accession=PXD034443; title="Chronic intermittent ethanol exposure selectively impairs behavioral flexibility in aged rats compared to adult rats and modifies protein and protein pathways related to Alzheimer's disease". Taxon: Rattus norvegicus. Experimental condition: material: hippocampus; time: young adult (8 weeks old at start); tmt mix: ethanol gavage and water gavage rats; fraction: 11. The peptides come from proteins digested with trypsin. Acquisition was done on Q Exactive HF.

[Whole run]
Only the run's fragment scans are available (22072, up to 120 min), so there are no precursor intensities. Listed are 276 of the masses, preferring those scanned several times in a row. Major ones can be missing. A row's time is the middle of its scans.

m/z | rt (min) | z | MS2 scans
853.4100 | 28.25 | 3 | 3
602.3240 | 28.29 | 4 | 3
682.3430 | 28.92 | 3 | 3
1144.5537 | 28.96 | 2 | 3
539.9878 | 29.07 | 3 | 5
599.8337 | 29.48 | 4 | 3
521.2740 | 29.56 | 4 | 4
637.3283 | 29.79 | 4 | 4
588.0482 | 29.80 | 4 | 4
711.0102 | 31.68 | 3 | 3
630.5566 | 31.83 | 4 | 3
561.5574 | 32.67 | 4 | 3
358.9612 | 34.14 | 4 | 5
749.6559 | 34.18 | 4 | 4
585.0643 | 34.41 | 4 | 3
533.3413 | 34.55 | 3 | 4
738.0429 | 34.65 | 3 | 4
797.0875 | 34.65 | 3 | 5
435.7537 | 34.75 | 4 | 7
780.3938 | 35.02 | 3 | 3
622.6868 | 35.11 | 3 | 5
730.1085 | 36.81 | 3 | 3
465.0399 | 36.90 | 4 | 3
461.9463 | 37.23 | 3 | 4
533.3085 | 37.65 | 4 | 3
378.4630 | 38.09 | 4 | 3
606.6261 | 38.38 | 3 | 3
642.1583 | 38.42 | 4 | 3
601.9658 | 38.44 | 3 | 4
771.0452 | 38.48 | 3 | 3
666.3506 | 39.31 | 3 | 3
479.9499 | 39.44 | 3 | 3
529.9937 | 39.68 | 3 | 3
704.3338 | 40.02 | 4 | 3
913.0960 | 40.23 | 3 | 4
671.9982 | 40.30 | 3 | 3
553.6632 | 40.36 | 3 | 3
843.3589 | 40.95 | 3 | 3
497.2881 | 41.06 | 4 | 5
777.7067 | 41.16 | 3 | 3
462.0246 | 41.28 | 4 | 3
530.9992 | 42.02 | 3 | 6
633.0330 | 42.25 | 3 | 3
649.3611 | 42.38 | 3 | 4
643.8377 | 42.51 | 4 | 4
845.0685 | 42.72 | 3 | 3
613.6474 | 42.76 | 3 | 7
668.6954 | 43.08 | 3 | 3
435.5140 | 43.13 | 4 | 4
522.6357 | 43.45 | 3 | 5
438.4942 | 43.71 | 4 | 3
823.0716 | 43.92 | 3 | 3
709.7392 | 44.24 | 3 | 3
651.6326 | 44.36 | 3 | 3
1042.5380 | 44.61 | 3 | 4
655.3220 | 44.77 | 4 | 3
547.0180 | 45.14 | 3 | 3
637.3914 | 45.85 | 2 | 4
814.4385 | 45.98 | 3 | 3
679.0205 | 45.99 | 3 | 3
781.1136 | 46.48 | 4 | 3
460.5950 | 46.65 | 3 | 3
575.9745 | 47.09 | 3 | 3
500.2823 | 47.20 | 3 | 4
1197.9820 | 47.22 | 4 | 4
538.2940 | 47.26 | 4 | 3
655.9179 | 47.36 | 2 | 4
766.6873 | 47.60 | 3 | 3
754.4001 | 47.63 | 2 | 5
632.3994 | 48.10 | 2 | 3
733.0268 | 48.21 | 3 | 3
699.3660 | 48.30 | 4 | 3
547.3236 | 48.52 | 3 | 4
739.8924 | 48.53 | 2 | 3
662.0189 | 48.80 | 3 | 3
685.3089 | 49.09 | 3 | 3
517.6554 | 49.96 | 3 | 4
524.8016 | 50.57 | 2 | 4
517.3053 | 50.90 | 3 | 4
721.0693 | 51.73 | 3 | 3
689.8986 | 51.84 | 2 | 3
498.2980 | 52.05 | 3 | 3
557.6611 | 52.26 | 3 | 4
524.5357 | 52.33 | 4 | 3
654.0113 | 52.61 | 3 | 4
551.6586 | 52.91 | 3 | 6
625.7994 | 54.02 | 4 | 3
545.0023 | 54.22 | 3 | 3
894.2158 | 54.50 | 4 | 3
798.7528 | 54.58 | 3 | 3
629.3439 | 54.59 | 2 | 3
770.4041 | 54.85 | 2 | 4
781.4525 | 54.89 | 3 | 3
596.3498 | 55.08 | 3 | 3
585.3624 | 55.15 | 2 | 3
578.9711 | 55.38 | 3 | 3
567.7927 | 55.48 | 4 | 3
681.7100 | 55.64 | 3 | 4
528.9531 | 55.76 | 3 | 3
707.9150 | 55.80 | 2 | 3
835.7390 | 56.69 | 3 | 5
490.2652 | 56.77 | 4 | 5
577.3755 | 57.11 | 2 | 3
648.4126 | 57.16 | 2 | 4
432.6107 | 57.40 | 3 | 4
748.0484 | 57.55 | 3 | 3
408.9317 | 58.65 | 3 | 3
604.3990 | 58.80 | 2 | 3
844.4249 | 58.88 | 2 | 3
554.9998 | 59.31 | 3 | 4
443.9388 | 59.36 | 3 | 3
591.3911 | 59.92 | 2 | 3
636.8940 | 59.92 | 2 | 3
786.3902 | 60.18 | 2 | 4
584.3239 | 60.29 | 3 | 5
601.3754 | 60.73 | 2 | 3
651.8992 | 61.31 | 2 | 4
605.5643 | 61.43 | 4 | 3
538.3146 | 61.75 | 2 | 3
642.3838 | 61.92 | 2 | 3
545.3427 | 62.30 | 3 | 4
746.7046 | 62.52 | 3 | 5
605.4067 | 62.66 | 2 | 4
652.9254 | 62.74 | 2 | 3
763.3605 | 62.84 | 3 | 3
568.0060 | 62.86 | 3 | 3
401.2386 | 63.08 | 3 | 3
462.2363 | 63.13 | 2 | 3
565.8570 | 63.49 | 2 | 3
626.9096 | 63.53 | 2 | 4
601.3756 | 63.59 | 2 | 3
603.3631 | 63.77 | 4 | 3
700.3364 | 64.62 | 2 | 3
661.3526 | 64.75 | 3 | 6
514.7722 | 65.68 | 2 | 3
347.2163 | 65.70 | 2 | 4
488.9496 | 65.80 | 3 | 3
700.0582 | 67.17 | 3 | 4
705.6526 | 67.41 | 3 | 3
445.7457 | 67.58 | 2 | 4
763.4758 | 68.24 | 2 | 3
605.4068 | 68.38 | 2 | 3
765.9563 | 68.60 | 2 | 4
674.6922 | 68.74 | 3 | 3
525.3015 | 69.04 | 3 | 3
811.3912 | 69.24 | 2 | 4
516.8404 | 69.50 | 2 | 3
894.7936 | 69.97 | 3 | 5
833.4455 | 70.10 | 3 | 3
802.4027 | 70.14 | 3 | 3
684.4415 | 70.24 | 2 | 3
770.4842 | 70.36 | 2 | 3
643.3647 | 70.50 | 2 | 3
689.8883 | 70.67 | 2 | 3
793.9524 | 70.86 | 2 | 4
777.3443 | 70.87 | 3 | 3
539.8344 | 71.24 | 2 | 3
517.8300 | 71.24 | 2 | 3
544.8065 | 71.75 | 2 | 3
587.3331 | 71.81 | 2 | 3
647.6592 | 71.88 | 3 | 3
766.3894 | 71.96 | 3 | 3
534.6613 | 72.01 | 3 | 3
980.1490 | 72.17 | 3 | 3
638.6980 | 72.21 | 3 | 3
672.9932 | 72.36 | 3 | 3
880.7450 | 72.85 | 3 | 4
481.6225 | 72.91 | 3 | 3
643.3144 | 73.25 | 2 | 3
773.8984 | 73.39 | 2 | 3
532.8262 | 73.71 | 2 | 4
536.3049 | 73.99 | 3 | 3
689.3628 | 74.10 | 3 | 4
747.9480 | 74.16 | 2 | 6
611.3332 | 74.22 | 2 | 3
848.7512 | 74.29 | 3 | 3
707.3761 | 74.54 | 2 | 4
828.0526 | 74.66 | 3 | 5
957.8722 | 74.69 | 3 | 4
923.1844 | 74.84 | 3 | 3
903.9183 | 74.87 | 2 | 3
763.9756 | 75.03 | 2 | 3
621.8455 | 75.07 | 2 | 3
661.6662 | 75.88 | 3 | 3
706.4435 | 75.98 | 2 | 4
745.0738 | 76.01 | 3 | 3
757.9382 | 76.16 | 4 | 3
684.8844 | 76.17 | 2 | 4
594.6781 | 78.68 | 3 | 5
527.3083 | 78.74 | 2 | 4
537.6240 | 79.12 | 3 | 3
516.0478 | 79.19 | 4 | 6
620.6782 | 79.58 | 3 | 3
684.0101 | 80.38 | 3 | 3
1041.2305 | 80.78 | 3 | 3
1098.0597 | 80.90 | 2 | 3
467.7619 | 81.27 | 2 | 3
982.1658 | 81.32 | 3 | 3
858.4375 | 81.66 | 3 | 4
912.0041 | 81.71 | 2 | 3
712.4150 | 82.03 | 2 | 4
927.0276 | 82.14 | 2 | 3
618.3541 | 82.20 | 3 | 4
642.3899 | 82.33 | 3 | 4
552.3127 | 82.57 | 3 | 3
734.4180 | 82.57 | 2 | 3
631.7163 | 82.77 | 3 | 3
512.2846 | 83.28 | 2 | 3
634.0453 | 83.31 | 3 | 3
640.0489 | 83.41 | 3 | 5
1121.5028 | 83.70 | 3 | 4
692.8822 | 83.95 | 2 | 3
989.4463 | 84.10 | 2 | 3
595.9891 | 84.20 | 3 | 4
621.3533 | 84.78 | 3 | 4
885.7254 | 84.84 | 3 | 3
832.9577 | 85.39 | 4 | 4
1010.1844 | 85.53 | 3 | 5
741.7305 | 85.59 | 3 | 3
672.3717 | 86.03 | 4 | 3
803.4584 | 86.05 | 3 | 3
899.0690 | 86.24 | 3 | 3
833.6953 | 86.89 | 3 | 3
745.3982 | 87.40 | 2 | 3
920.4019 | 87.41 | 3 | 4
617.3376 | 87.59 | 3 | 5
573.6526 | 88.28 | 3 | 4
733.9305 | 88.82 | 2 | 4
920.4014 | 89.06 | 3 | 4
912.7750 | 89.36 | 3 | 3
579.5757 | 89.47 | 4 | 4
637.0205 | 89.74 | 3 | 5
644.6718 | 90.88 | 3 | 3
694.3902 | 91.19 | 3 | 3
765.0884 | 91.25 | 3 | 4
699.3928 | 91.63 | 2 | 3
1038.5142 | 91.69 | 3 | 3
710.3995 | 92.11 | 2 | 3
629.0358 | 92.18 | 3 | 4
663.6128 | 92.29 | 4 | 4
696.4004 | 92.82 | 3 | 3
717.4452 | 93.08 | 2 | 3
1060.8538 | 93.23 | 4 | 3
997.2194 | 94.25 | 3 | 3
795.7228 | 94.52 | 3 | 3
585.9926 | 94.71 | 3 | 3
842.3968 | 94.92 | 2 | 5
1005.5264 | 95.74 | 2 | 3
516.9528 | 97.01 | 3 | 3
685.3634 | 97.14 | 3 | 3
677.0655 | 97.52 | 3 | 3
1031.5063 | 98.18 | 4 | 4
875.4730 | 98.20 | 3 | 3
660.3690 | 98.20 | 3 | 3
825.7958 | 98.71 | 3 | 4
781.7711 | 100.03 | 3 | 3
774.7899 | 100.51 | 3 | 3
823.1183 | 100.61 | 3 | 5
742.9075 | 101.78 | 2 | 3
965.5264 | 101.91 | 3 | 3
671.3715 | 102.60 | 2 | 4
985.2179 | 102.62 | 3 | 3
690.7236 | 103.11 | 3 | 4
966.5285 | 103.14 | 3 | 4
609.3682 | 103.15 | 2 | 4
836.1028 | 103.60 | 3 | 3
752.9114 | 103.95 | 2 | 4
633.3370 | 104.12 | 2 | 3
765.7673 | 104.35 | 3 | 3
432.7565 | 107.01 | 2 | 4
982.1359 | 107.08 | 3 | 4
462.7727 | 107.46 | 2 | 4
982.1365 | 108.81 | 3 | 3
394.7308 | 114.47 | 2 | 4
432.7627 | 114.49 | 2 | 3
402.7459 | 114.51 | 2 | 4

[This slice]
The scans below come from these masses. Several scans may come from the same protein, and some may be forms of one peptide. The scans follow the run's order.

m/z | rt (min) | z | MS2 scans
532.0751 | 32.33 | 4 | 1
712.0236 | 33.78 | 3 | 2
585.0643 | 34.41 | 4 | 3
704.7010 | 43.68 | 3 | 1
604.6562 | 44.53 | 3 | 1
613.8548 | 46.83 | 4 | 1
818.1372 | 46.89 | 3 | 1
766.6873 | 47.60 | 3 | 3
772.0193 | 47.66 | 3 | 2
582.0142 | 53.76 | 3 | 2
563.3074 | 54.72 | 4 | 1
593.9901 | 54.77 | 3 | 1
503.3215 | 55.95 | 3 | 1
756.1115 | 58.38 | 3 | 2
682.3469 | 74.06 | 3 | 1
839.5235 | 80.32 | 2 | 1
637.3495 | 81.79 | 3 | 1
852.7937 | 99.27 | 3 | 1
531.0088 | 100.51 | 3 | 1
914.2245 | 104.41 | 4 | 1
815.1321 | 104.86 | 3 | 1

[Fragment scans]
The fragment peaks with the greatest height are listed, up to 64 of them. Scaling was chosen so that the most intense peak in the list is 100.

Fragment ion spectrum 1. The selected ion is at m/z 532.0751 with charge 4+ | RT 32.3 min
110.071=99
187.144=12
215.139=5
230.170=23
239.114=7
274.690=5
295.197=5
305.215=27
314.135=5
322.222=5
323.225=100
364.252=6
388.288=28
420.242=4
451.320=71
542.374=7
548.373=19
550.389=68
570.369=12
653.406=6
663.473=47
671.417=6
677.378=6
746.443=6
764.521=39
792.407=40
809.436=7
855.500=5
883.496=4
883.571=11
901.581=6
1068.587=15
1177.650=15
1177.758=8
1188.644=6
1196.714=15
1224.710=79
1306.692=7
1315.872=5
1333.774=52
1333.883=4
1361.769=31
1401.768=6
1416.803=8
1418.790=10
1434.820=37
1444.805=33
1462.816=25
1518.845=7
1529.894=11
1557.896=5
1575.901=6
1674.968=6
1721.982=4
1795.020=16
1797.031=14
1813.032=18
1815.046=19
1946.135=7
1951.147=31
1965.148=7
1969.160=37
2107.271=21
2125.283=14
Fragment ions: 110.071 immonium H | 1224.710 b6 | 451.320 y1 | 550.389 y2 | 1333.774 a7 | 663.473 y3 | 792.407 b5 | 764.521 y4 | 1434.820 a8 | 1444.805 b8-H2O | 1361.769 b7 | 305.215 cleaved tag | 1462.816 b8 | 1196.714 a6 | 2125.283 prec | 570.369 int. K[+304.2071]H | 187.144 int. TL-CO | 883.571 y5-H2O | 542.374 int. K[+304.2071]H-CO | 239.114 int. HT | 364.252 a1 | 746.443 int. PTDK[+304.2071] | 1575.901 b9 | 671.417 int. K[+304.2071]HT | 901.581 y5 | 1674.968 b10 | 653.406 int. K[+304.2071]HT-H2O | 677.378 b4 | 314.135 int. PTD | 1557.896 b9-H2O | 215.139 int. TL | 1315.872 y6-H2O | 1333.883 y6 | 883.496 int. PTDK[+304.2071]H
Potential peptides:
* [+304.2071]-SSPTDK[+304.2071]HTLVK[+304.2071]: high
Source protein: Plasma membrane calcium-transporting ATPase 3 (Atp2b3, Q64568) (or a close relative)

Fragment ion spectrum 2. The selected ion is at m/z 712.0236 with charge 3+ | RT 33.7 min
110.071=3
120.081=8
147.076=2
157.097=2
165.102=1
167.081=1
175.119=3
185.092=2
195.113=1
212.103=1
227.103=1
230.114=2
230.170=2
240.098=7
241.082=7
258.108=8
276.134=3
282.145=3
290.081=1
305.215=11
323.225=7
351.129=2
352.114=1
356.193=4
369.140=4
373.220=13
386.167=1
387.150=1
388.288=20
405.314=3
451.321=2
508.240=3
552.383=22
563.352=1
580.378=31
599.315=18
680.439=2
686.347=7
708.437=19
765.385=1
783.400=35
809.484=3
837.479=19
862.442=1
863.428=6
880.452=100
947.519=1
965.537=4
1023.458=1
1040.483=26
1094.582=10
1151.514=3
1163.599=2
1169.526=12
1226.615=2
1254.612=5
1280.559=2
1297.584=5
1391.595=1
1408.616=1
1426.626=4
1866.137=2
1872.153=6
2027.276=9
Fragment ions: 880.452 y8 | 783.400 y7 | 580.378 b2 | 1040.483 y9 | 552.383 a2 | 837.479 b4 | 708.437 b3 | 599.315 y5 | 373.220 y3 | 1169.526 y10 | 305.215 cleaved tag | 1094.582 b6 | 258.108 int. QE | 120.081 immonium F | 240.098 int. QE-H2O | 686.347 y6 | 863.428 y8-NH3 | 1254.612 b7 | 1297.584 y11 | 965.537 b5 | 369.140 int. EQE-H2O | 1426.626 y12 | 356.193 y3-NH3 | 405.314 a1 | 508.240 int. PPSPE | 175.119 y1 | 809.484 a4 | 282.145 int. PPS | 276.134 int. FQ | 1151.514 y10-H2O | 1226.615 a7 | 1280.559 y11-NH3 | 680.439 a3 | 185.092 int. PS | 157.097 int. PS-CO | 230.114 int. QE-CO | 947.519 b5-H2O | 290.081 int. EC[+57.0215] | 1408.616 y12-H2O | 195.113 int. PP | 765.385 y7-H2O | 387.150 int. EQE | 227.103 int. PE | 862.442 y8-H2O | 167.081 int. PS-H2O | 563.352 b2-NH3 | 386.167 int. QEQ | 1023.458 y9-NH3
Potential peptides:
* K[+304.2071]FQEQEC[+57.0215]PPSPEPTR: fairly high
* [+304.2071]-KFQEQEC[+57.0215]PPSPEPTR: very low
These differ only in where the modification sits.
Source protein: RCG40097 (Rras2, F7ESH4)

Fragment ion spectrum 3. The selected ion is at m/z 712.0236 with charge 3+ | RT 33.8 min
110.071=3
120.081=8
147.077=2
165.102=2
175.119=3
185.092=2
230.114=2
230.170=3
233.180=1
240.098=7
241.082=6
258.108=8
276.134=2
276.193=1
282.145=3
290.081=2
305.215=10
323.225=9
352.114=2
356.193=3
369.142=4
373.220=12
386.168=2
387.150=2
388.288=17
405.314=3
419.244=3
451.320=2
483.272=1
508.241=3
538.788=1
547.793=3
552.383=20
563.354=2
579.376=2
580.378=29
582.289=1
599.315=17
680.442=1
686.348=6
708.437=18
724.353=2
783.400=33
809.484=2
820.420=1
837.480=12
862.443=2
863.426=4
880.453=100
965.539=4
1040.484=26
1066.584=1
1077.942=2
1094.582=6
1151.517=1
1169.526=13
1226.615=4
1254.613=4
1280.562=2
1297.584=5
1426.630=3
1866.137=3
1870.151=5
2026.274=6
Same precursor as scan 2 and at about the same time. Shared peaks include scan 2's y5, y6, y7, y8, y9, y10, y11 and y12.
Fragment ions: 880.453 y8 | 783.400 y7 | 580.378 b2 | 1040.484 y9 | 552.383 a2 | 708.437 b3 | 599.315 y5 | 1169.526 y10 | 837.480 b4 | 373.220 y3 | 305.215 cleaved tag | 120.081 immonium F | 258.108 int. QE | 240.098 int. QE-H2O | 1094.582 b6 | 686.348 y6 | 1297.584 y11 | 1254.613 b7 | 863.426 y8-NH3 | 965.539 b5 | 369.142 int. EQE-H2O | 1226.615 a7 | 175.119 y1 | 405.314 a1 | 1426.630 y12 | 547.793 b6++ | 419.244 b4++ | 508.241 int. PPSPE | 356.193 y3-NH3 | 282.145 int. PPS | 276.134 int. FQ | 809.484 a4 | 1280.562 y11-NH3 | 290.081 int. EC[+57.0215] | 230.114 int. QE-CO | 563.354 b2-NH3 | 387.150 int. EQE | 185.092 int. PS | 862.443 y8-H2O | 386.168 int. QEQ | 582.289 y5-NH3 | 483.272 b5++ | 538.788 b6-H2O++ | 680.442 a3 | 1151.517 y10-H2O | 1066.584 a6
Potential peptides:
* K[+304.2071]FQEQEC[+57.0215]PPSPEPTR: fairly high
* [+304.2071]-KFQEQEC[+57.0215]PPSPEPTR: very low
These differ only in where the modification sits.
Source protein: RCG40097 (Rras2, F7ESH4)

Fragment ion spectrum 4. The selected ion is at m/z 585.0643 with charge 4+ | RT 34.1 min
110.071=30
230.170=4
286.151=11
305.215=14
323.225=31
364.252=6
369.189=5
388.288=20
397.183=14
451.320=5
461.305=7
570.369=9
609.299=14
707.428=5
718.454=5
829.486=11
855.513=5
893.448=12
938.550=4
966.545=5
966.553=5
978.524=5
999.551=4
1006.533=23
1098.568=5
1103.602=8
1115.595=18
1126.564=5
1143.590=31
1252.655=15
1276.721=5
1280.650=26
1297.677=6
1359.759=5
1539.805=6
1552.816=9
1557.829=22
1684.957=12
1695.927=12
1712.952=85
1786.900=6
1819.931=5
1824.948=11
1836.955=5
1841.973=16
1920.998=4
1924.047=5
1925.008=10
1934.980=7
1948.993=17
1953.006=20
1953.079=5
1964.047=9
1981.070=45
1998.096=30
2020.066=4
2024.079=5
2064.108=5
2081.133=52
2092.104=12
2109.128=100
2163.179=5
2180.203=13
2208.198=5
Fragment ions: no assignments
Potential peptides: unassigned

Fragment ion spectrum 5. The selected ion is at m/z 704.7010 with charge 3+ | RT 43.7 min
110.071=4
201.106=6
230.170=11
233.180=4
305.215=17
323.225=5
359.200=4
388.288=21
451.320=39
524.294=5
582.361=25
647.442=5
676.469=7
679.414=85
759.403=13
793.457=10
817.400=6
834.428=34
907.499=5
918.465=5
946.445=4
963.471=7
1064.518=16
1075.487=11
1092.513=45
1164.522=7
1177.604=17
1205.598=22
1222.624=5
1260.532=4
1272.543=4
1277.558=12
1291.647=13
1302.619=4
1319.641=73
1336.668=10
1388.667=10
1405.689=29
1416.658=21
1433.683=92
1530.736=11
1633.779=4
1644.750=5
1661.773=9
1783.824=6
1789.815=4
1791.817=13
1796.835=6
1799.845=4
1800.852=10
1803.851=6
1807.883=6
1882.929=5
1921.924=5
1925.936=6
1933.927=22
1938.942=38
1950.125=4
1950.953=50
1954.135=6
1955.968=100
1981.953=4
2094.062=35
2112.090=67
Fragment ions: 1433.683 b9 | 679.414 y3 | 1319.641 b8 | 2112.090 prec | 1092.513 b6 | 451.320 y1 | 834.428 b4 | 1405.689 a9 | 582.361 y2 | 1205.598 b7 | 1416.658 b9-NH3 | 305.215 cleaved tag | 1177.604 a7 | 1064.518 a6 | 1291.647 a8 | 1530.736 b10 | 1075.487 b6-NH3 | 793.457 y4 | 1661.773 b11 | 963.471 b5 | 817.400 b4-NH3 | 1644.750 b11-NH3 | 907.499 y5 | 1302.619 b8-NH3 | 946.445 b5-NH3 | 1633.779 a11
Potential peptides:
* [+304.2071]-EREDEELNNPMK[+304.2071]: high
Source protein: Splicing factor YJU2 (Yju2, A2VD11)

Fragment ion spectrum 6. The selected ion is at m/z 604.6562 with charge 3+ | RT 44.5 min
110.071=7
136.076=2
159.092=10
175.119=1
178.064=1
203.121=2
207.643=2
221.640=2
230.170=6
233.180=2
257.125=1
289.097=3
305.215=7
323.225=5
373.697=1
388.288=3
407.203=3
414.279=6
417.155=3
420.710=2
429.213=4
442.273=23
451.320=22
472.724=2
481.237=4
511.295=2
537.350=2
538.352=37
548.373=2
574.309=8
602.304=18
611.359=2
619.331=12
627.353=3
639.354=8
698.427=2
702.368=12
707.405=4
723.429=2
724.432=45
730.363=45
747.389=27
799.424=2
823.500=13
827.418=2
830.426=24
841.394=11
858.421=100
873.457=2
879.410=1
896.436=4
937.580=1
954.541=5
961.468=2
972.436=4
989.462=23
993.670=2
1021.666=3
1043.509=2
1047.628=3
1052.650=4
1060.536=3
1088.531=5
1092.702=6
Fragment ions: 858.421 b4 | 724.432 y3 | 730.363 b3 | 538.352 y2 | 830.426 a4 | 989.462 b5 | 442.273 b1 | 451.320 y1 | 602.304 b2 | 823.500 y4 | 702.368 a3 | 841.394 b4-NH3 | 159.092 immonium W | 574.309 a2 | 110.071 immonium H | 305.215 cleaved tag | 414.279 a1 | 954.541 y5 | 1088.531 b6 | 972.436 b5-NH3 | 707.405 y3-NH3 | 417.155 int. C[+57.0215]QQ | 289.097 int. C[+57.0215]Q | 1060.536 a6 | 221.640 b1++ | 420.710 b4-H2O++ | 961.468 a5 | 257.125 int. QQ
Potential peptides:
* [+304.2071]-HC[+57.0215]QQMVWSK[+304.2071]: high
Source protein: Prosaposin (Psap, P10960)

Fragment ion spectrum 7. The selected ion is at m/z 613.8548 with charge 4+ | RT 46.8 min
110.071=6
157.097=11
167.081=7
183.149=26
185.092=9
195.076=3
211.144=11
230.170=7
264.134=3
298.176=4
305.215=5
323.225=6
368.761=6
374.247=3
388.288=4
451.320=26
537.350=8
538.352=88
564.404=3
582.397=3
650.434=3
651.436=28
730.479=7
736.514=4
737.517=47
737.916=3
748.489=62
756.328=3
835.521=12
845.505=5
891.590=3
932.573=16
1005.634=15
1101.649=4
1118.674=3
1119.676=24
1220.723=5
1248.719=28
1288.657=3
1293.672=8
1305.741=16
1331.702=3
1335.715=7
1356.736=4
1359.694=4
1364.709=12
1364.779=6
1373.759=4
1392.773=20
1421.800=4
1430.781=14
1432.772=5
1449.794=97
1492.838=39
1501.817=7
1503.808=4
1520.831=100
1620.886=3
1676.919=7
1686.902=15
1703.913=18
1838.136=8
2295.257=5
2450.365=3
Fragment ions: 1520.831 b10 | 1449.794 b9 | 538.352 y2 | 748.489 y4 | 737.517 b1 | 1492.838 a10 | 651.436 y3 | 1248.719 b6 | 451.320 y1 | 183.149 int. PL-CO | 1119.676 b5 | 1392.773 b8 | 1305.741 b7 | 932.573 y6 | 1686.902 b12-H2O | 1005.634 b4 | 835.521 y5 | 157.097 int. PS-CO | 211.144 int. PL | 185.092 int. PS | 167.081 int. PS-H2O | 730.479 y4-H2O | 1364.779 a8 | 305.215 cleaved tag | 1432.772 b9-NH3 | 1220.723 a6 | 298.176 int. SPL | 1503.808 b10-NH3 | 1421.800 a9 | 891.590 b3
Potential peptides:
* [+304.2071]-K[+304.2071]PGNNEGSGAPSPLSK[+304.2071]: high
Source protein: Clathrin coat assembly protein AP180 (Snap91, Q05140)

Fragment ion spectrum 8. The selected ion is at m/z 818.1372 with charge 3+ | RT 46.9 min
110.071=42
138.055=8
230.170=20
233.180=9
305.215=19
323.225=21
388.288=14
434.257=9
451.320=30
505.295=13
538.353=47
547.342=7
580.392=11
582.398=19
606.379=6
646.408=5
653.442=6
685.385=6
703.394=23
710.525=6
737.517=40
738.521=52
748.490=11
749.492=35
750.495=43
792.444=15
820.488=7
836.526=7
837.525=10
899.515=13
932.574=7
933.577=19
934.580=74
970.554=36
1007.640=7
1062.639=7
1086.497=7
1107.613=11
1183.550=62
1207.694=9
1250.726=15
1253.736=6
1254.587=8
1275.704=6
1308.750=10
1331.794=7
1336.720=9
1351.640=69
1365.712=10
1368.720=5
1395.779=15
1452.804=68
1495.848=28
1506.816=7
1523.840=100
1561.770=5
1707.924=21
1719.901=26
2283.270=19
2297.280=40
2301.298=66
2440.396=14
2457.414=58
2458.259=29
Same neutral mass as scan 7, in a different charge state and at about the same time. The peaks in common include that scan's b1, y1, y2, y4 and y6.
Fragment ions: 538.353 y2 | 737.517 b1 | 451.320 y1 | 305.215 cleaved tag | 748.490 y4 | 932.574 y6
Potential peptides:
* [+304.2071]-K[+304.2071]PGNNEGSGAPSPLSK[+304.2071]: fairly high
Source protein: Clathrin coat assembly protein AP180 (Snap91, Q05140)

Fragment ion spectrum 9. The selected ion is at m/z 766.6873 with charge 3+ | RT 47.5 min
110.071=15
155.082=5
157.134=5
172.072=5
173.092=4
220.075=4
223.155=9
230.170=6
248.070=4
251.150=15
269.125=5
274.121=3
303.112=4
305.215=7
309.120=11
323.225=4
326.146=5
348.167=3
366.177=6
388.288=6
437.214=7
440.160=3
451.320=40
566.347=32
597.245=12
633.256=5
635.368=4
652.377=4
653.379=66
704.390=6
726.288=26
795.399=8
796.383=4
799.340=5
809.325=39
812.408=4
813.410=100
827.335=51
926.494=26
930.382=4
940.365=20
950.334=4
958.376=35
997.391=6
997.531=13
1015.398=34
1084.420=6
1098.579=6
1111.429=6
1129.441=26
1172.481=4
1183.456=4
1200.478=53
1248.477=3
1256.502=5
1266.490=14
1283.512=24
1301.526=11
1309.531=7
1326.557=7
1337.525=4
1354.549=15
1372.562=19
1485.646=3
Fragment ions: 813.410 y4 | 653.379 y3 | 1200.478 b11 | 827.335 b7 | 451.320 y1 | 809.325 b7-H2O | 958.376 b8 | 1015.398 b9 | 566.347 y2 | 1129.441 b10 | 926.494 y5 | 726.288 b6 | 1283.512 b12-H2O | 940.365 b8-H2O | 1372.562 b13 | 1354.549 b13-H2O | 110.071 immonium H | 251.150 b2 | 997.531 y6 | 597.245 b5 | 1301.526 b12 | 223.155 a2 | 795.399 y4-H2O | 305.215 cleaved tag | 437.214 b4 | 1098.579 y7 | 997.391 b9-H2O | 366.177 b3 | 1111.429 b10-H2O | 799.340 a7 | 172.072 int. GN | 155.082 int. AT-H2O | 303.112 int. MGN | 930.382 a8 | 173.092 int. AT | 1183.456 b11-NH3 | 796.383 y4-NH3 | 635.368 y3-H2O | 220.075 int. C[+57.0215]S-CO | 248.070 int. C[+57.0215]S | 1172.481 a11 | 1485.646 b14 | 274.121 int. IC[+57.0215] | 348.167 b3-H2O
Potential peptides:
* HLDAC[+57.0215]ETMGNATAIC[+57.0215]SDK[+304.2071]: high
Source protein: Plasma membrane calcium-transporting ATPase 3 (Atp2b3, Q64568) (or a close relative)

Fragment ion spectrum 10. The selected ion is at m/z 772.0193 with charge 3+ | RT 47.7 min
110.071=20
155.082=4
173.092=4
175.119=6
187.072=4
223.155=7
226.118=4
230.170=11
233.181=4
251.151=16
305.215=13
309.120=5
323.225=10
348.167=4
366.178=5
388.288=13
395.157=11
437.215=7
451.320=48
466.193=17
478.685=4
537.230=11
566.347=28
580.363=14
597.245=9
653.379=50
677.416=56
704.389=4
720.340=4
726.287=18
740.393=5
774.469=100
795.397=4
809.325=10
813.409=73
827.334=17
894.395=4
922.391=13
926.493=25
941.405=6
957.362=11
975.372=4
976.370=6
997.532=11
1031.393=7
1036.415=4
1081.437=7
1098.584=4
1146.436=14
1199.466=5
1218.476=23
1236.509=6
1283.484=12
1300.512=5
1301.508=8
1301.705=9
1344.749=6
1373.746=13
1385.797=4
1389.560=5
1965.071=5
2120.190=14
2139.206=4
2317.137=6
Relative to scan 9, the neutral mass is about 16.00 Da heavier. Shared peaks include that scan's b7, y1, y2, y3, y4, y5, y6 and y7. Moved by the same mass: scan 9's b9 to 1031.393.
Fragment ions: 813.409 y4 | 653.379 y3 | 451.320 y1 | 566.347 y2 | 926.493 y5 | 110.071 immonium H | 726.287 b6 | 827.334 b7 | 251.151 b2 | 305.215 cleaved tag | 997.532 y6 | 809.325 b7-H2O | 597.245 b5 | 223.155 a2 | 437.215 b4 | 1031.393 b9 | 1081.437 b10-CH4SO | 366.178 b3 | 187.072 int. DA | 795.397 y4-H2O | 173.092 int. AT | 155.082 int. AT-H2O | 478.685 b8-H2O++ | 348.167 b3-H2O | 1098.584 y7
Potential peptides:
* HLDAC[+57.0215]ETM[+15.9949]GNATAIC[+57.0215]SDK[+304.2071]: high
Source protein: Plasma membrane calcium-transporting ATPase 3 (Atp2b3, Q64568) (or a close relative)

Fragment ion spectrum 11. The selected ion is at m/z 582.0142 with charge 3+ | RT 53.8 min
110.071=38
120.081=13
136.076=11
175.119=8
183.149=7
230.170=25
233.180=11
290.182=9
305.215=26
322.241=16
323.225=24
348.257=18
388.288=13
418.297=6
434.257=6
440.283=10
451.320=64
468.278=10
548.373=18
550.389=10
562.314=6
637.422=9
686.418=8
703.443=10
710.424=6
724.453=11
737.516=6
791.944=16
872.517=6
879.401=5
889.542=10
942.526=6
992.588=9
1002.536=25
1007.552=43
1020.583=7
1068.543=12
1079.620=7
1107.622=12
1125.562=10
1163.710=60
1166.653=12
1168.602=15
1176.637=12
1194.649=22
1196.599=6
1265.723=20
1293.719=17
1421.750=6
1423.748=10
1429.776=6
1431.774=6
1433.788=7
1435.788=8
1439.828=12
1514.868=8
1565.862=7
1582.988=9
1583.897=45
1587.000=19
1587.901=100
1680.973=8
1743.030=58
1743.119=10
Fragment ions: 451.320 y1 | 305.215 cleaved tag | 1194.649 b8 | 1265.723 a9 | 1293.719 b9 | 1166.653 a8 | 1176.637 b8-H2O | 1107.622 b7 | 724.453 y4 | 889.542 b5 | 550.389 y2 | 703.443 b3 | 637.422 y3 | 992.588 a6 | 686.418 b3-NH3 | 1020.583 b6 | 1079.620 a7 | 872.517 b5-NH3 | 942.526 y6
Potential peptides:
* [+304.2071]-RIEVSMSSVK[+304.2071]: high
Source protein: Galectin-3-binding protein (Lgals3bp, O70513)

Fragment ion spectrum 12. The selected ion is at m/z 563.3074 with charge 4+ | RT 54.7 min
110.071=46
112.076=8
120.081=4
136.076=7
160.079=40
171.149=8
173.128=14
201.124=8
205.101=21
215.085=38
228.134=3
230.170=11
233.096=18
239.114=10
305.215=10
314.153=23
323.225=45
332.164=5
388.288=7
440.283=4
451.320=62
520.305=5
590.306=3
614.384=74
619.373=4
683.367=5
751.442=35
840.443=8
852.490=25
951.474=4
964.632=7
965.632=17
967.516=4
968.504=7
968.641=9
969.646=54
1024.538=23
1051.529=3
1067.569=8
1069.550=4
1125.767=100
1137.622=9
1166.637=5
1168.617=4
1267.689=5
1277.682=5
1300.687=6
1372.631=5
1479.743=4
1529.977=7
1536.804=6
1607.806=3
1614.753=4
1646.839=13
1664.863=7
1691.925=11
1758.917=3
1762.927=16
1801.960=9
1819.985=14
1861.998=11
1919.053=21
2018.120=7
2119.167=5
Fragment ions: 614.384 y2 | 451.320 y1 | 110.071 immonium H | 751.442 y3 | 852.490 y4 | 1024.538 y6 | 305.215 cleaved tag | 1137.622 y7 | 136.076 immonium Y | 1300.687 y8 | 967.516 y5
Potential peptides:
* [+304.2071]-MTVVQSYLGDTHYK[+304.2071]: high
Source protein: Plasma membrane calcium-transporting ATPase 3 (Atp2b3, Q64568)

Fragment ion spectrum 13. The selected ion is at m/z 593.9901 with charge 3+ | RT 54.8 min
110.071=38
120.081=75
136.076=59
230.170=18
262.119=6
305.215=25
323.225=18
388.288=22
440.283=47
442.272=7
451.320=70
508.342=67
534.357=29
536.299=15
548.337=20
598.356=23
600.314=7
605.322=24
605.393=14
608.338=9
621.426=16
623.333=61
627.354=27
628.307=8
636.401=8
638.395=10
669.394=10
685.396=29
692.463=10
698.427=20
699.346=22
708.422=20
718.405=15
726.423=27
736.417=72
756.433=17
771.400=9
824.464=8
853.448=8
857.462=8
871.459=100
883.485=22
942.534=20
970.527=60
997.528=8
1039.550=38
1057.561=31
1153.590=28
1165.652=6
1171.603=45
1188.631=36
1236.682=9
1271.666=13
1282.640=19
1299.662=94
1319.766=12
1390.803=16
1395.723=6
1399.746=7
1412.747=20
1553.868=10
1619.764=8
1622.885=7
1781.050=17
Fragment ions: 120.081 immonium F | 736.417 b5 | 451.320 y1 | 623.333 b4 | 534.357 y2-CH4SO | 305.215 cleaved tag | 605.322 b4-H2O | 598.356 y2 | 883.485 b6 | 708.422 a5 | 536.299 b3 | 718.405 b5-H2O | 605.393 y3-CH4SO | 669.394 y3 | 997.528 b7
Potential peptides:
* [+304.2071]-SSGSLFNNAM[+15.9949]K[+304.2071]: high
Source protein: Murinoglobulin-1 (Mug1, Q03626) (or a close relative)

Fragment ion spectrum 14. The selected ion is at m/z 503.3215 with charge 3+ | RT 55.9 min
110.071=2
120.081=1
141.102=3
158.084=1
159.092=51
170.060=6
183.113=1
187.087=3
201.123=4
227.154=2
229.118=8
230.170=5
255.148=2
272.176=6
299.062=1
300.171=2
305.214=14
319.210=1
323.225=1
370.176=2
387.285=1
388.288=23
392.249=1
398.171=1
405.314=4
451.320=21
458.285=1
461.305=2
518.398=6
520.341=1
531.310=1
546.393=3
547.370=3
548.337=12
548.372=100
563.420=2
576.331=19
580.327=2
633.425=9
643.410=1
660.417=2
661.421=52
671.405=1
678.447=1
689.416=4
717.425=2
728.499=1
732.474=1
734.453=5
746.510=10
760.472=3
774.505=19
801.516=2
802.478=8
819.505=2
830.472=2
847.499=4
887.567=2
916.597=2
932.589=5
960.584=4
Fragment ions: 548.372 y2 | 661.421 b3 | 159.092 immonium W | 451.320 y1 | 774.505 b4 | 305.214 cleaved tag | 548.337 int. DK[+304.2071] | 746.510 a4 | 633.425 a3 | 229.118 b2 | 518.398 int. K[+304.2071]I-CO | 272.176 int. IW-CO | 734.453 y3 | 932.589 a5 | 960.584 b5 | 847.499 int. DK[+304.2071]IW | 201.123 a2 | 546.393 int. K[+304.2071]I | 300.171 int. IW | 717.425 y3-NH3 | 643.410 b3-H2O | 520.341 int. DK[+304.2071]-CO | 732.474 int. K[+304.2071]IW
Potential peptides:
* IDK[+304.2071]IWPK[+304.2071]: fairly high
Source protein: Plasma membrane calcium-transporting ATPase 1 (Atp2b1, P11505) (or a close relative)

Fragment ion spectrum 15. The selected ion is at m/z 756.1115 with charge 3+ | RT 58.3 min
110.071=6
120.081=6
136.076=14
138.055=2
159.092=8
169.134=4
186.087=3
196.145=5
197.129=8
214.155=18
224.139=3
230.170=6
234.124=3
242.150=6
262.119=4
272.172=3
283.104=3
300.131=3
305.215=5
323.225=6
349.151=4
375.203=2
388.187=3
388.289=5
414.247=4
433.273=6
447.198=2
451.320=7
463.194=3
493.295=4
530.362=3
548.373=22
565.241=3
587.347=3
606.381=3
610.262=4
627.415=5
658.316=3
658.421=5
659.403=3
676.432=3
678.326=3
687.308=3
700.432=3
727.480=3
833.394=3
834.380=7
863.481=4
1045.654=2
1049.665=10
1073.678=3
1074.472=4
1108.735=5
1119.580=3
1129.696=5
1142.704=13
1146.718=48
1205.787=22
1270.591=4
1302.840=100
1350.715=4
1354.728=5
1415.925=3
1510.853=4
Fragment ions: 1302.840 y6 | 1205.787 y5 | 548.373 y2 | 214.155 a2 | 136.076 immonium Y | 834.380 b7-NH3 | 451.320 y1 | 242.150 b2 | 120.081 immonium F | 305.215 cleaved tag | 627.415 int. PPK[+304.2071] | 1108.735 y4 | 658.421 y3-H2O | 349.151 int. YGQ | 262.119 int. NF | 300.131 int. GQN | 659.403 y3-NH3 | 530.362 y2-H2O | 224.139 b2-H2O | 687.308 b6-NH3 | 1415.925 y7 | 234.124 int. NF-CO | 388.187 b3-NH3 | 186.087 int. GQ | 676.432 y3 | 833.394 b7-H2O | 463.194 int. YGQN | 375.203 int. NFI | 447.198 int. GQNF
Potential peptides:
* QIYGQNFIPPK[+304.2071]QPK[+304.2071]: high
Source protein: Plasma membrane calcium-transporting ATPase 3 (Atp2b3, Q64568)

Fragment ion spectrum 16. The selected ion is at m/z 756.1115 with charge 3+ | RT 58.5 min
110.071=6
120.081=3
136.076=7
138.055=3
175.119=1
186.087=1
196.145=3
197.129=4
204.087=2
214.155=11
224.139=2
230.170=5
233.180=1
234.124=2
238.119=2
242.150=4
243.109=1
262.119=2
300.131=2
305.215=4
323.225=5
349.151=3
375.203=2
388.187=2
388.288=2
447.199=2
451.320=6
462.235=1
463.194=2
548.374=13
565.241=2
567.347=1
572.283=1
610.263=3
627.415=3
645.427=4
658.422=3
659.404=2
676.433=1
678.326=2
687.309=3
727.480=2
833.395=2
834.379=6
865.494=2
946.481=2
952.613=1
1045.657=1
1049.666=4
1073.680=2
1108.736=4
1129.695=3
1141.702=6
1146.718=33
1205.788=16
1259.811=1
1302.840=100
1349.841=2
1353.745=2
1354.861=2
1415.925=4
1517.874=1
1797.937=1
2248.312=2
Same precursor as scan 15 and at about the same time. Recurring here: scan 15's b2, y1, y2, y3, y4, y5, y6 and y7.
Fragment ions: 1302.840 y6 | 1205.788 y5 | 548.374 y2 | 214.155 a2 | 136.076 immonium Y | 451.320 y1 | 834.379 b7-NH3 | 242.150 b2 | 1415.925 y7 | 1108.736 y4 | 305.215 cleaved tag | 120.081 immonium F | 349.151 int. YGQ | 687.309 b6-NH3 | 627.415 int. PPK[+304.2071] | 658.422 y3-H2O | 833.395 b7-H2O | 262.119 int. NF | 946.481 b8-H2O | 224.139 b2-H2O | 388.187 b3-NH3 | 463.194 int. YGQN | 234.124 int. NF-CO | 447.199 int. GQNF | 300.131 int. GQN | 659.404 y3-NH3 | 375.203 int. NFI | 676.433 y3 | 462.235 b4 | 186.087 int. GQ | 572.283 b5-H2O | 243.109 int. QN
Potential peptides:
* QIYGQNFIPPK[+304.2071]QPK[+304.2071]: high
Source protein: Plasma membrane calcium-transporting ATPase 3 (Atp2b3, Q64568)

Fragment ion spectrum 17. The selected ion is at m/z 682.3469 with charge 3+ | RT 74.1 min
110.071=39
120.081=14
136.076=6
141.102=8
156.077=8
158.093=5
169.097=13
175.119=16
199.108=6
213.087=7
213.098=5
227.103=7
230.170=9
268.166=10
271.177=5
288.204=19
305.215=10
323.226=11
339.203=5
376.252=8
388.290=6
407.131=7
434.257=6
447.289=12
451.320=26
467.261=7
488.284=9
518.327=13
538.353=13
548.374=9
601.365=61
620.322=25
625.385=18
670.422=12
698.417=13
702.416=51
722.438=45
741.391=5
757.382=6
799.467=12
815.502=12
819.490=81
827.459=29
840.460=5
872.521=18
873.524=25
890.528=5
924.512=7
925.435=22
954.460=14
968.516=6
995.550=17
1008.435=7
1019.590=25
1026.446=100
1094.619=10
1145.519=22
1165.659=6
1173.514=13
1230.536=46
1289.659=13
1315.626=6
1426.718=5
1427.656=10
Fragment ions: no assignments
Potential peptides: no peptide assigned

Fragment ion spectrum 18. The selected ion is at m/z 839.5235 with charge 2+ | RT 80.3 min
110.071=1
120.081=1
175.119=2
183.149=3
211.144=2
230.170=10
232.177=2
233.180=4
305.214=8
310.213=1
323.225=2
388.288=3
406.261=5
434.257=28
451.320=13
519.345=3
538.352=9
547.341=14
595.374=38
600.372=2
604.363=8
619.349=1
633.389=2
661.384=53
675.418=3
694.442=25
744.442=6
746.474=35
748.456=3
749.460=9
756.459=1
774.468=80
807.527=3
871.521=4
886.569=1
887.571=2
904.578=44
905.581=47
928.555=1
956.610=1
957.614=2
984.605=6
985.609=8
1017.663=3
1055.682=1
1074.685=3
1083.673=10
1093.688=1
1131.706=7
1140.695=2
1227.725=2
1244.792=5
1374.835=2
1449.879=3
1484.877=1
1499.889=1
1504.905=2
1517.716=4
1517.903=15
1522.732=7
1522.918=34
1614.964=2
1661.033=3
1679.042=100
Fragment ions: 774.468 b5 | 661.384 b4 | 905.581 y6 isotope | 904.578 y6 | 595.374 y3 | 746.474 a5 | 434.257 b1 | 694.442 y4 | 547.341 b2 | 451.320 y1 | 1083.673 b8 | 538.352 y2 | 604.363 b3 | 305.214 cleaved tag | 1131.706 y9 | 984.605 b7 | 406.261 a1 | 1244.792 y10 | 871.521 b6 | 807.527 y5 | 519.345 a2 | 1074.685 y8 | 1017.663 y7 | 183.149 int. IP-CO | 211.144 int. IP | 633.389 a4 | 1140.695 b9 | 1227.725 b10 | 886.569 y6-H2O | 956.610 a7 | 310.213 int. PIV | 756.459 b5-H2O | 1055.682 a8
Potential peptides:
* [+304.2071]-ELGGIPIVGSK[+304.2071]: high
Source protein: Armadillo repeat-containing protein 10 (Armc10, B1WBW4)

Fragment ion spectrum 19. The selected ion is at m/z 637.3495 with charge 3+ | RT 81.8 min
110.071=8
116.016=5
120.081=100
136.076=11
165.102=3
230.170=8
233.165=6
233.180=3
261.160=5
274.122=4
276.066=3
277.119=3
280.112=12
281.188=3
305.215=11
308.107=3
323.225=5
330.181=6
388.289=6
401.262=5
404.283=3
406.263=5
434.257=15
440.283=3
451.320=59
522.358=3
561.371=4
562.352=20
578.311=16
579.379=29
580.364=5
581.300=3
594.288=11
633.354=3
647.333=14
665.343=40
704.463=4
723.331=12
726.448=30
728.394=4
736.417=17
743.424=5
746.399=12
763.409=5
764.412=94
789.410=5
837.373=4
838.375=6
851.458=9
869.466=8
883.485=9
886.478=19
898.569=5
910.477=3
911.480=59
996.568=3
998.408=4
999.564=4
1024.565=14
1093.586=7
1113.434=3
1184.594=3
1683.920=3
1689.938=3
Fragment ions: 120.081 immonium F | 764.412 b5 | 911.480 b6 | 451.320 y1 | 665.343 b4 | 726.448 y3 | 579.379 y2 | 562.352 y2-NH3 | 886.478 y4 | 736.417 a5 | 578.311 b3 | 1024.565 b7 | 647.333 b4-H2O | 280.112 int. C[+57.0215]F-CO | 746.399 b5-H2O | 305.215 cleaved tag | 883.485 a6 | 233.165 int. FL-CO | 261.160 int. FL | 406.263 b1 | 999.564 y5 | 274.122 int. LC[+57.0215] | 561.371 y2-H2O | 996.568 a7 | 308.107 int. C[+57.0215]F | 1184.594 b8
Potential peptides:
* [+304.2071]-TGDSVFLC[+57.0215]FQK[+304.2071]: high
Source protein: Ras-related protein Rab-28 (Rab28, P51158)

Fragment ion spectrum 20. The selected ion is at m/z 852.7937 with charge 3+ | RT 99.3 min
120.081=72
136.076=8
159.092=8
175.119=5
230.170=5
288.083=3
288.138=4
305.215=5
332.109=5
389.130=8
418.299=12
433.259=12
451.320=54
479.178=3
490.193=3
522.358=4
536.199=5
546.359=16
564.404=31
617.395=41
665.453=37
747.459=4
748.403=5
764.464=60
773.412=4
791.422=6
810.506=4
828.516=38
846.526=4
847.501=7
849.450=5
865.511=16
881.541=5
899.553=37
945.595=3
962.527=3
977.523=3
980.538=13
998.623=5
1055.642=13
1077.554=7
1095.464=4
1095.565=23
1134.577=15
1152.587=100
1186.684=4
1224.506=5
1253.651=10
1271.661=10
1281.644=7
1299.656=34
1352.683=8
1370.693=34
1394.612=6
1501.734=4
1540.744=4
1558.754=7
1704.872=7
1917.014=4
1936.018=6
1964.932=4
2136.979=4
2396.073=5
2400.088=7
Fragment ions: 1152.587 b9 | 120.081 immonium F | 764.464 b5 | 451.320 y1 | 617.395 b4 | 828.516 y4 | 665.453 y3 | 899.553 y5 | 1299.656 b10 | 1370.693 b11 | 564.404 y2 | 1095.565 b8 | 865.511 b6 | 546.359 b3 | 1134.577 b9-H2O | 1055.642 y7 | 980.538 b7 | 418.299 b1 | 1271.661 a10 | 1352.683 b11-H2O | 136.076 immonium Y | 389.130 int. TDDG | 1558.754 b13 | 1281.644 b10-H2O | 1077.554 b8-H2O | 847.501 b6-H2O | 332.109 int. TDD | 305.215 cleaved tag | 998.623 y6 | 881.541 y5-H2O | 1186.684 y8 | 1501.734 b12 | 810.506 y4-H2O | 288.138 int. MGV | 1540.744 b13-H2O | 288.083 int. DDG | 962.527 b7-H2O | 479.178 int. FTDD
Potential peptides:
* [+304.2071]-IGAAFTDDGFAMGVAYTLK[+304.2071]: high
Source protein: WASH complex subunit 4 (Washc4, A0ABK0LHS6)

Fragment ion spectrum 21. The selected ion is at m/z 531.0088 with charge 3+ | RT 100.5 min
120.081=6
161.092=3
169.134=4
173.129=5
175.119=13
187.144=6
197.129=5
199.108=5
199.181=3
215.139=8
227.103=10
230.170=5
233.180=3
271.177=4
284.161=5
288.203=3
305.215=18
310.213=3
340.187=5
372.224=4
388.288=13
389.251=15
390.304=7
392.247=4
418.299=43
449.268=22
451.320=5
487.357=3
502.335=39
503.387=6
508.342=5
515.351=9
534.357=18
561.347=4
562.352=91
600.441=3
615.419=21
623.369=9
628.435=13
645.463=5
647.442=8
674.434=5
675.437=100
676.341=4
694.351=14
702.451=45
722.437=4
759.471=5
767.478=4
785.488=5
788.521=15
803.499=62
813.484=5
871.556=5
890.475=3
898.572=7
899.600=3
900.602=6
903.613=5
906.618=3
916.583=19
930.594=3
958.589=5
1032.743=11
Fragment ions: 675.437 b4 | 562.352 b3 | 803.499 y7 | 702.451 y6 | 502.335 y4 | 449.268 b2 | 615.419 y5 | 916.583 y8 | 305.215 cleaved tag | 534.357 a3 | 788.521 b5 | 389.251 y3 | 175.119 y1 | 647.442 a4 | 215.139 int. LT | 898.572 y8-H2O | 187.144 int. LT-CO | 871.556 b6-H2O | 958.589 b7-H2O | 785.488 y7-H2O | 197.129 int. LT-H2O | 271.177 y2-NH3 | 392.247 b1 | 372.224 y3-NH3 | 288.203 y2
Potential peptides:
* [+304.2071]-SGLLLTSILTLR: high
Source protein: Myelin-associated glycoprotein (Mag, P07722)

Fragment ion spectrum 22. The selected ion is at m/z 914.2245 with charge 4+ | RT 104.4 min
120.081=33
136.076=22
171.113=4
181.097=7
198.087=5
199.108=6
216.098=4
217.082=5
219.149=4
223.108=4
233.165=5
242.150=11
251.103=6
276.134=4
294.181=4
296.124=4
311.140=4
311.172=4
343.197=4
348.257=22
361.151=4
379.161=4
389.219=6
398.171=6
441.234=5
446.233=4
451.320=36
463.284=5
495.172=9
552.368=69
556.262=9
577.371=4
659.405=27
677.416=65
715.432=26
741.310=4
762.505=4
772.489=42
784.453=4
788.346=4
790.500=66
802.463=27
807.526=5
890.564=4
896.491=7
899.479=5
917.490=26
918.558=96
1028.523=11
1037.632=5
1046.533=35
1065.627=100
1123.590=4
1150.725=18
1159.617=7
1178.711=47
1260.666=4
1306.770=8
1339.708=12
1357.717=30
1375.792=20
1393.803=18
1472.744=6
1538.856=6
Fragment ions: 1065.627 b7 | 918.558 b6 | 552.368 y2 | 790.500 b5 | 677.416 b4 | 1178.711 b8 | 772.489 b5-H2O | 451.320 y1 | 1046.533 y6 | 120.081 immonium F | 1357.717 y9 | 659.405 b4-H2O | 802.463 y4 | 715.432 y3 | 917.490 y5 | 136.076 immonium Y | 1375.792 b10-H2O | 1393.803 b10 | 1339.708 y9-H2O | 242.150 int. IQ | 1028.523 y6-H2O | 495.172 int. TDYD | 556.262 int. PTIED | 1306.770 b9 | 1159.617 y7 | 181.097 int. PT-H2O | 1538.856 b11-H2O | 199.108 int. PT | 389.219 int. IQF | 251.103 int. SY | 1472.744 y10 | 398.171 int. SYF | 198.087 int. QS-H2O | 1037.632 a7 | 463.284 b2 | 441.234 int. PTIE | 899.479 y5-H2O | 217.082 int. TD | 343.197 int. TIQ | 890.564 a6 | 784.453 y4-H2O | 171.113 int. PT-CO | 361.151 int. QSY-H2O | 216.098 int. QS | 1260.666 y8 | 223.108 int. SY-CO | 311.140 int. YF | 276.134 int. QF | 762.505 a5 | 379.161 int. QSY
Potential peptides:
* [+304.2071]-SALTIQFIQSYFVTDYDPTIEDSYTK[+304.2071]: high
Source protein: RCG40097 (Rras2, F7ESH4)

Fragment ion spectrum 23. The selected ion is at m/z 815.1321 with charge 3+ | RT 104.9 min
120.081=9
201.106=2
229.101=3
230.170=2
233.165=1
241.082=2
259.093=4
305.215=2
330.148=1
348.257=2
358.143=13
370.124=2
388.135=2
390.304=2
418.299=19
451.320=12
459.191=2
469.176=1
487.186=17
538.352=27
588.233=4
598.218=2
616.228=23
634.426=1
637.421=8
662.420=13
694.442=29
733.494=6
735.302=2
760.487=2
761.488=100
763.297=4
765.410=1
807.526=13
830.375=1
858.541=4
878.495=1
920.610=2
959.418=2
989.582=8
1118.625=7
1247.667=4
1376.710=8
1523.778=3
Fragment ions: 761.488 b4 | 694.442 y4 | 538.352 y2 | 616.228 int. PMEEE | 418.299 b1 | 487.186 int. PMEE | 662.420 b3 | 358.143 int. PME | 807.526 y5 | 451.320 y1 | 120.081 immonium F | 1376.710 b9 | 989.582 b6 | 637.421 y3 | 1118.625 b7 | 733.494 a4 | 1247.667 b8 | 763.297 int. PMEEEF | 259.093 int. EE | 858.541 b5 | 229.101 int. PM | 1523.778 b10 | 388.135 int. EEE | 920.610 y6 | 305.215 cleaved tag | 241.082 int. EE-H2O | 201.106 int. PM-CO | 390.304 a1 | 370.124 int. EEE-H2O | 634.426 a3
Potential peptides:
* [+304.2071]-LPFVPMEEEFILGVSK[+304.2071]: high
Source protein: Integrin beta-1-binding protein 1 (Itgb1bp1, A0A8I6GLU4)

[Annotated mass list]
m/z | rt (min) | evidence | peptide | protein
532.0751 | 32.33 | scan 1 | [+304.2071]-SSPTDK[+304.2071]HTLVK[+304.2071] | Atp2b3 (or a close relative)
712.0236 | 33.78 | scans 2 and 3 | K[+304.2071]FQEQEC[+57.0215]PPSPEPTR (site uncertain) | Rras2
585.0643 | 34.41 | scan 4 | not assigned | -
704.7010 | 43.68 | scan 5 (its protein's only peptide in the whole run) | [+304.2071]-EREDEELNNPMK[+304.2071] | Yju2 (rests on one peptide)
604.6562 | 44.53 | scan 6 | [+304.2071]-HC[+57.0215]QQMVWSK[+304.2071] | Psap
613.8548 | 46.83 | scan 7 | [+304.2071]-K[+304.2071]PGNNEGSGAPSPLSK[+304.2071] | Snap91
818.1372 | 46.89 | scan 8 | [+304.2071]-K[+304.2071]PGNNEGSGAPSPLSK[+304.2071] | Snap91
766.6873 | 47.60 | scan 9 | HLDAC[+57.0215]ETMGNATAIC[+57.0215]SDK[+304.2071] | Atp2b3 (or a close relative)
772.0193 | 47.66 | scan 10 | HLDAC[+57.0215]ETM[+15.9949]GNATAIC[+57.0215]SDK[+304.2071] | Atp2b3 (or a close relative)
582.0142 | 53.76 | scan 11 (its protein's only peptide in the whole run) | [+304.2071]-RIEVSMSSVK[+304.2071] | Lgals3bp (rests on one peptide)
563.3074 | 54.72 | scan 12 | [+304.2071]-MTVVQSYLGDTHYK[+304.2071] | Atp2b3
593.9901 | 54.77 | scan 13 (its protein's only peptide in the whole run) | [+304.2071]-SSGSLFNNAM[+15.9949]K[+304.2071] | Mug1 (or a close relative) (rests on one peptide)
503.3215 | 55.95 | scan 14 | IDK[+304.2071]IWPK[+304.2071] | Atp2b1 (or a close relative)
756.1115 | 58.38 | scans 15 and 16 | QIYGQNFIPPK[+304.2071]QPK[+304.2071] | Atp2b3
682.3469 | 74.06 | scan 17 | not assigned | -
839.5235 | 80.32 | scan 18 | [+304.2071]-ELGGIPIVGSK[+304.2071] | Armc10
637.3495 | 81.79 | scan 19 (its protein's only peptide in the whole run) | [+304.2071]-TGDSVFLC[+57.0215]FQK[+304.2071] | Rab28 (rests on one peptide)
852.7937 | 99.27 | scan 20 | [+304.2071]-IGAAFTDDGFAMGVAYTLK[+304.2071] | Washc4
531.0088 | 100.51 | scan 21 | [+304.2071]-SGLLLTSILTLR | Mag
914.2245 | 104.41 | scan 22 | [+304.2071]-SALTIQFIQSYFVTDYDPTIEDSYTK[+304.2071] | Rras2
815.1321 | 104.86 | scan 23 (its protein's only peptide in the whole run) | [+304.2071]-LPFVPMEEEFILGVSK[+304.2071] | Itgb1bp1 (rests on one peptide)

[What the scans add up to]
- Scans 1, 9, 10, 12, 15 and 16: 4 peptides of Plasma membrane calcium-transporting ATPase 3 (Atp2b3, Q64568). These scans cover residues 83-96, 457-474, 483-496 and 765-775 of its 1258 residues. 2 of the peptides could also come from a close relative.
- Scans 2, 3 and 22: 2 peptides of RCG40097 (Rras2, F7ESH4). These scans cover residues 28-53 and 177-191 of its 204 residues.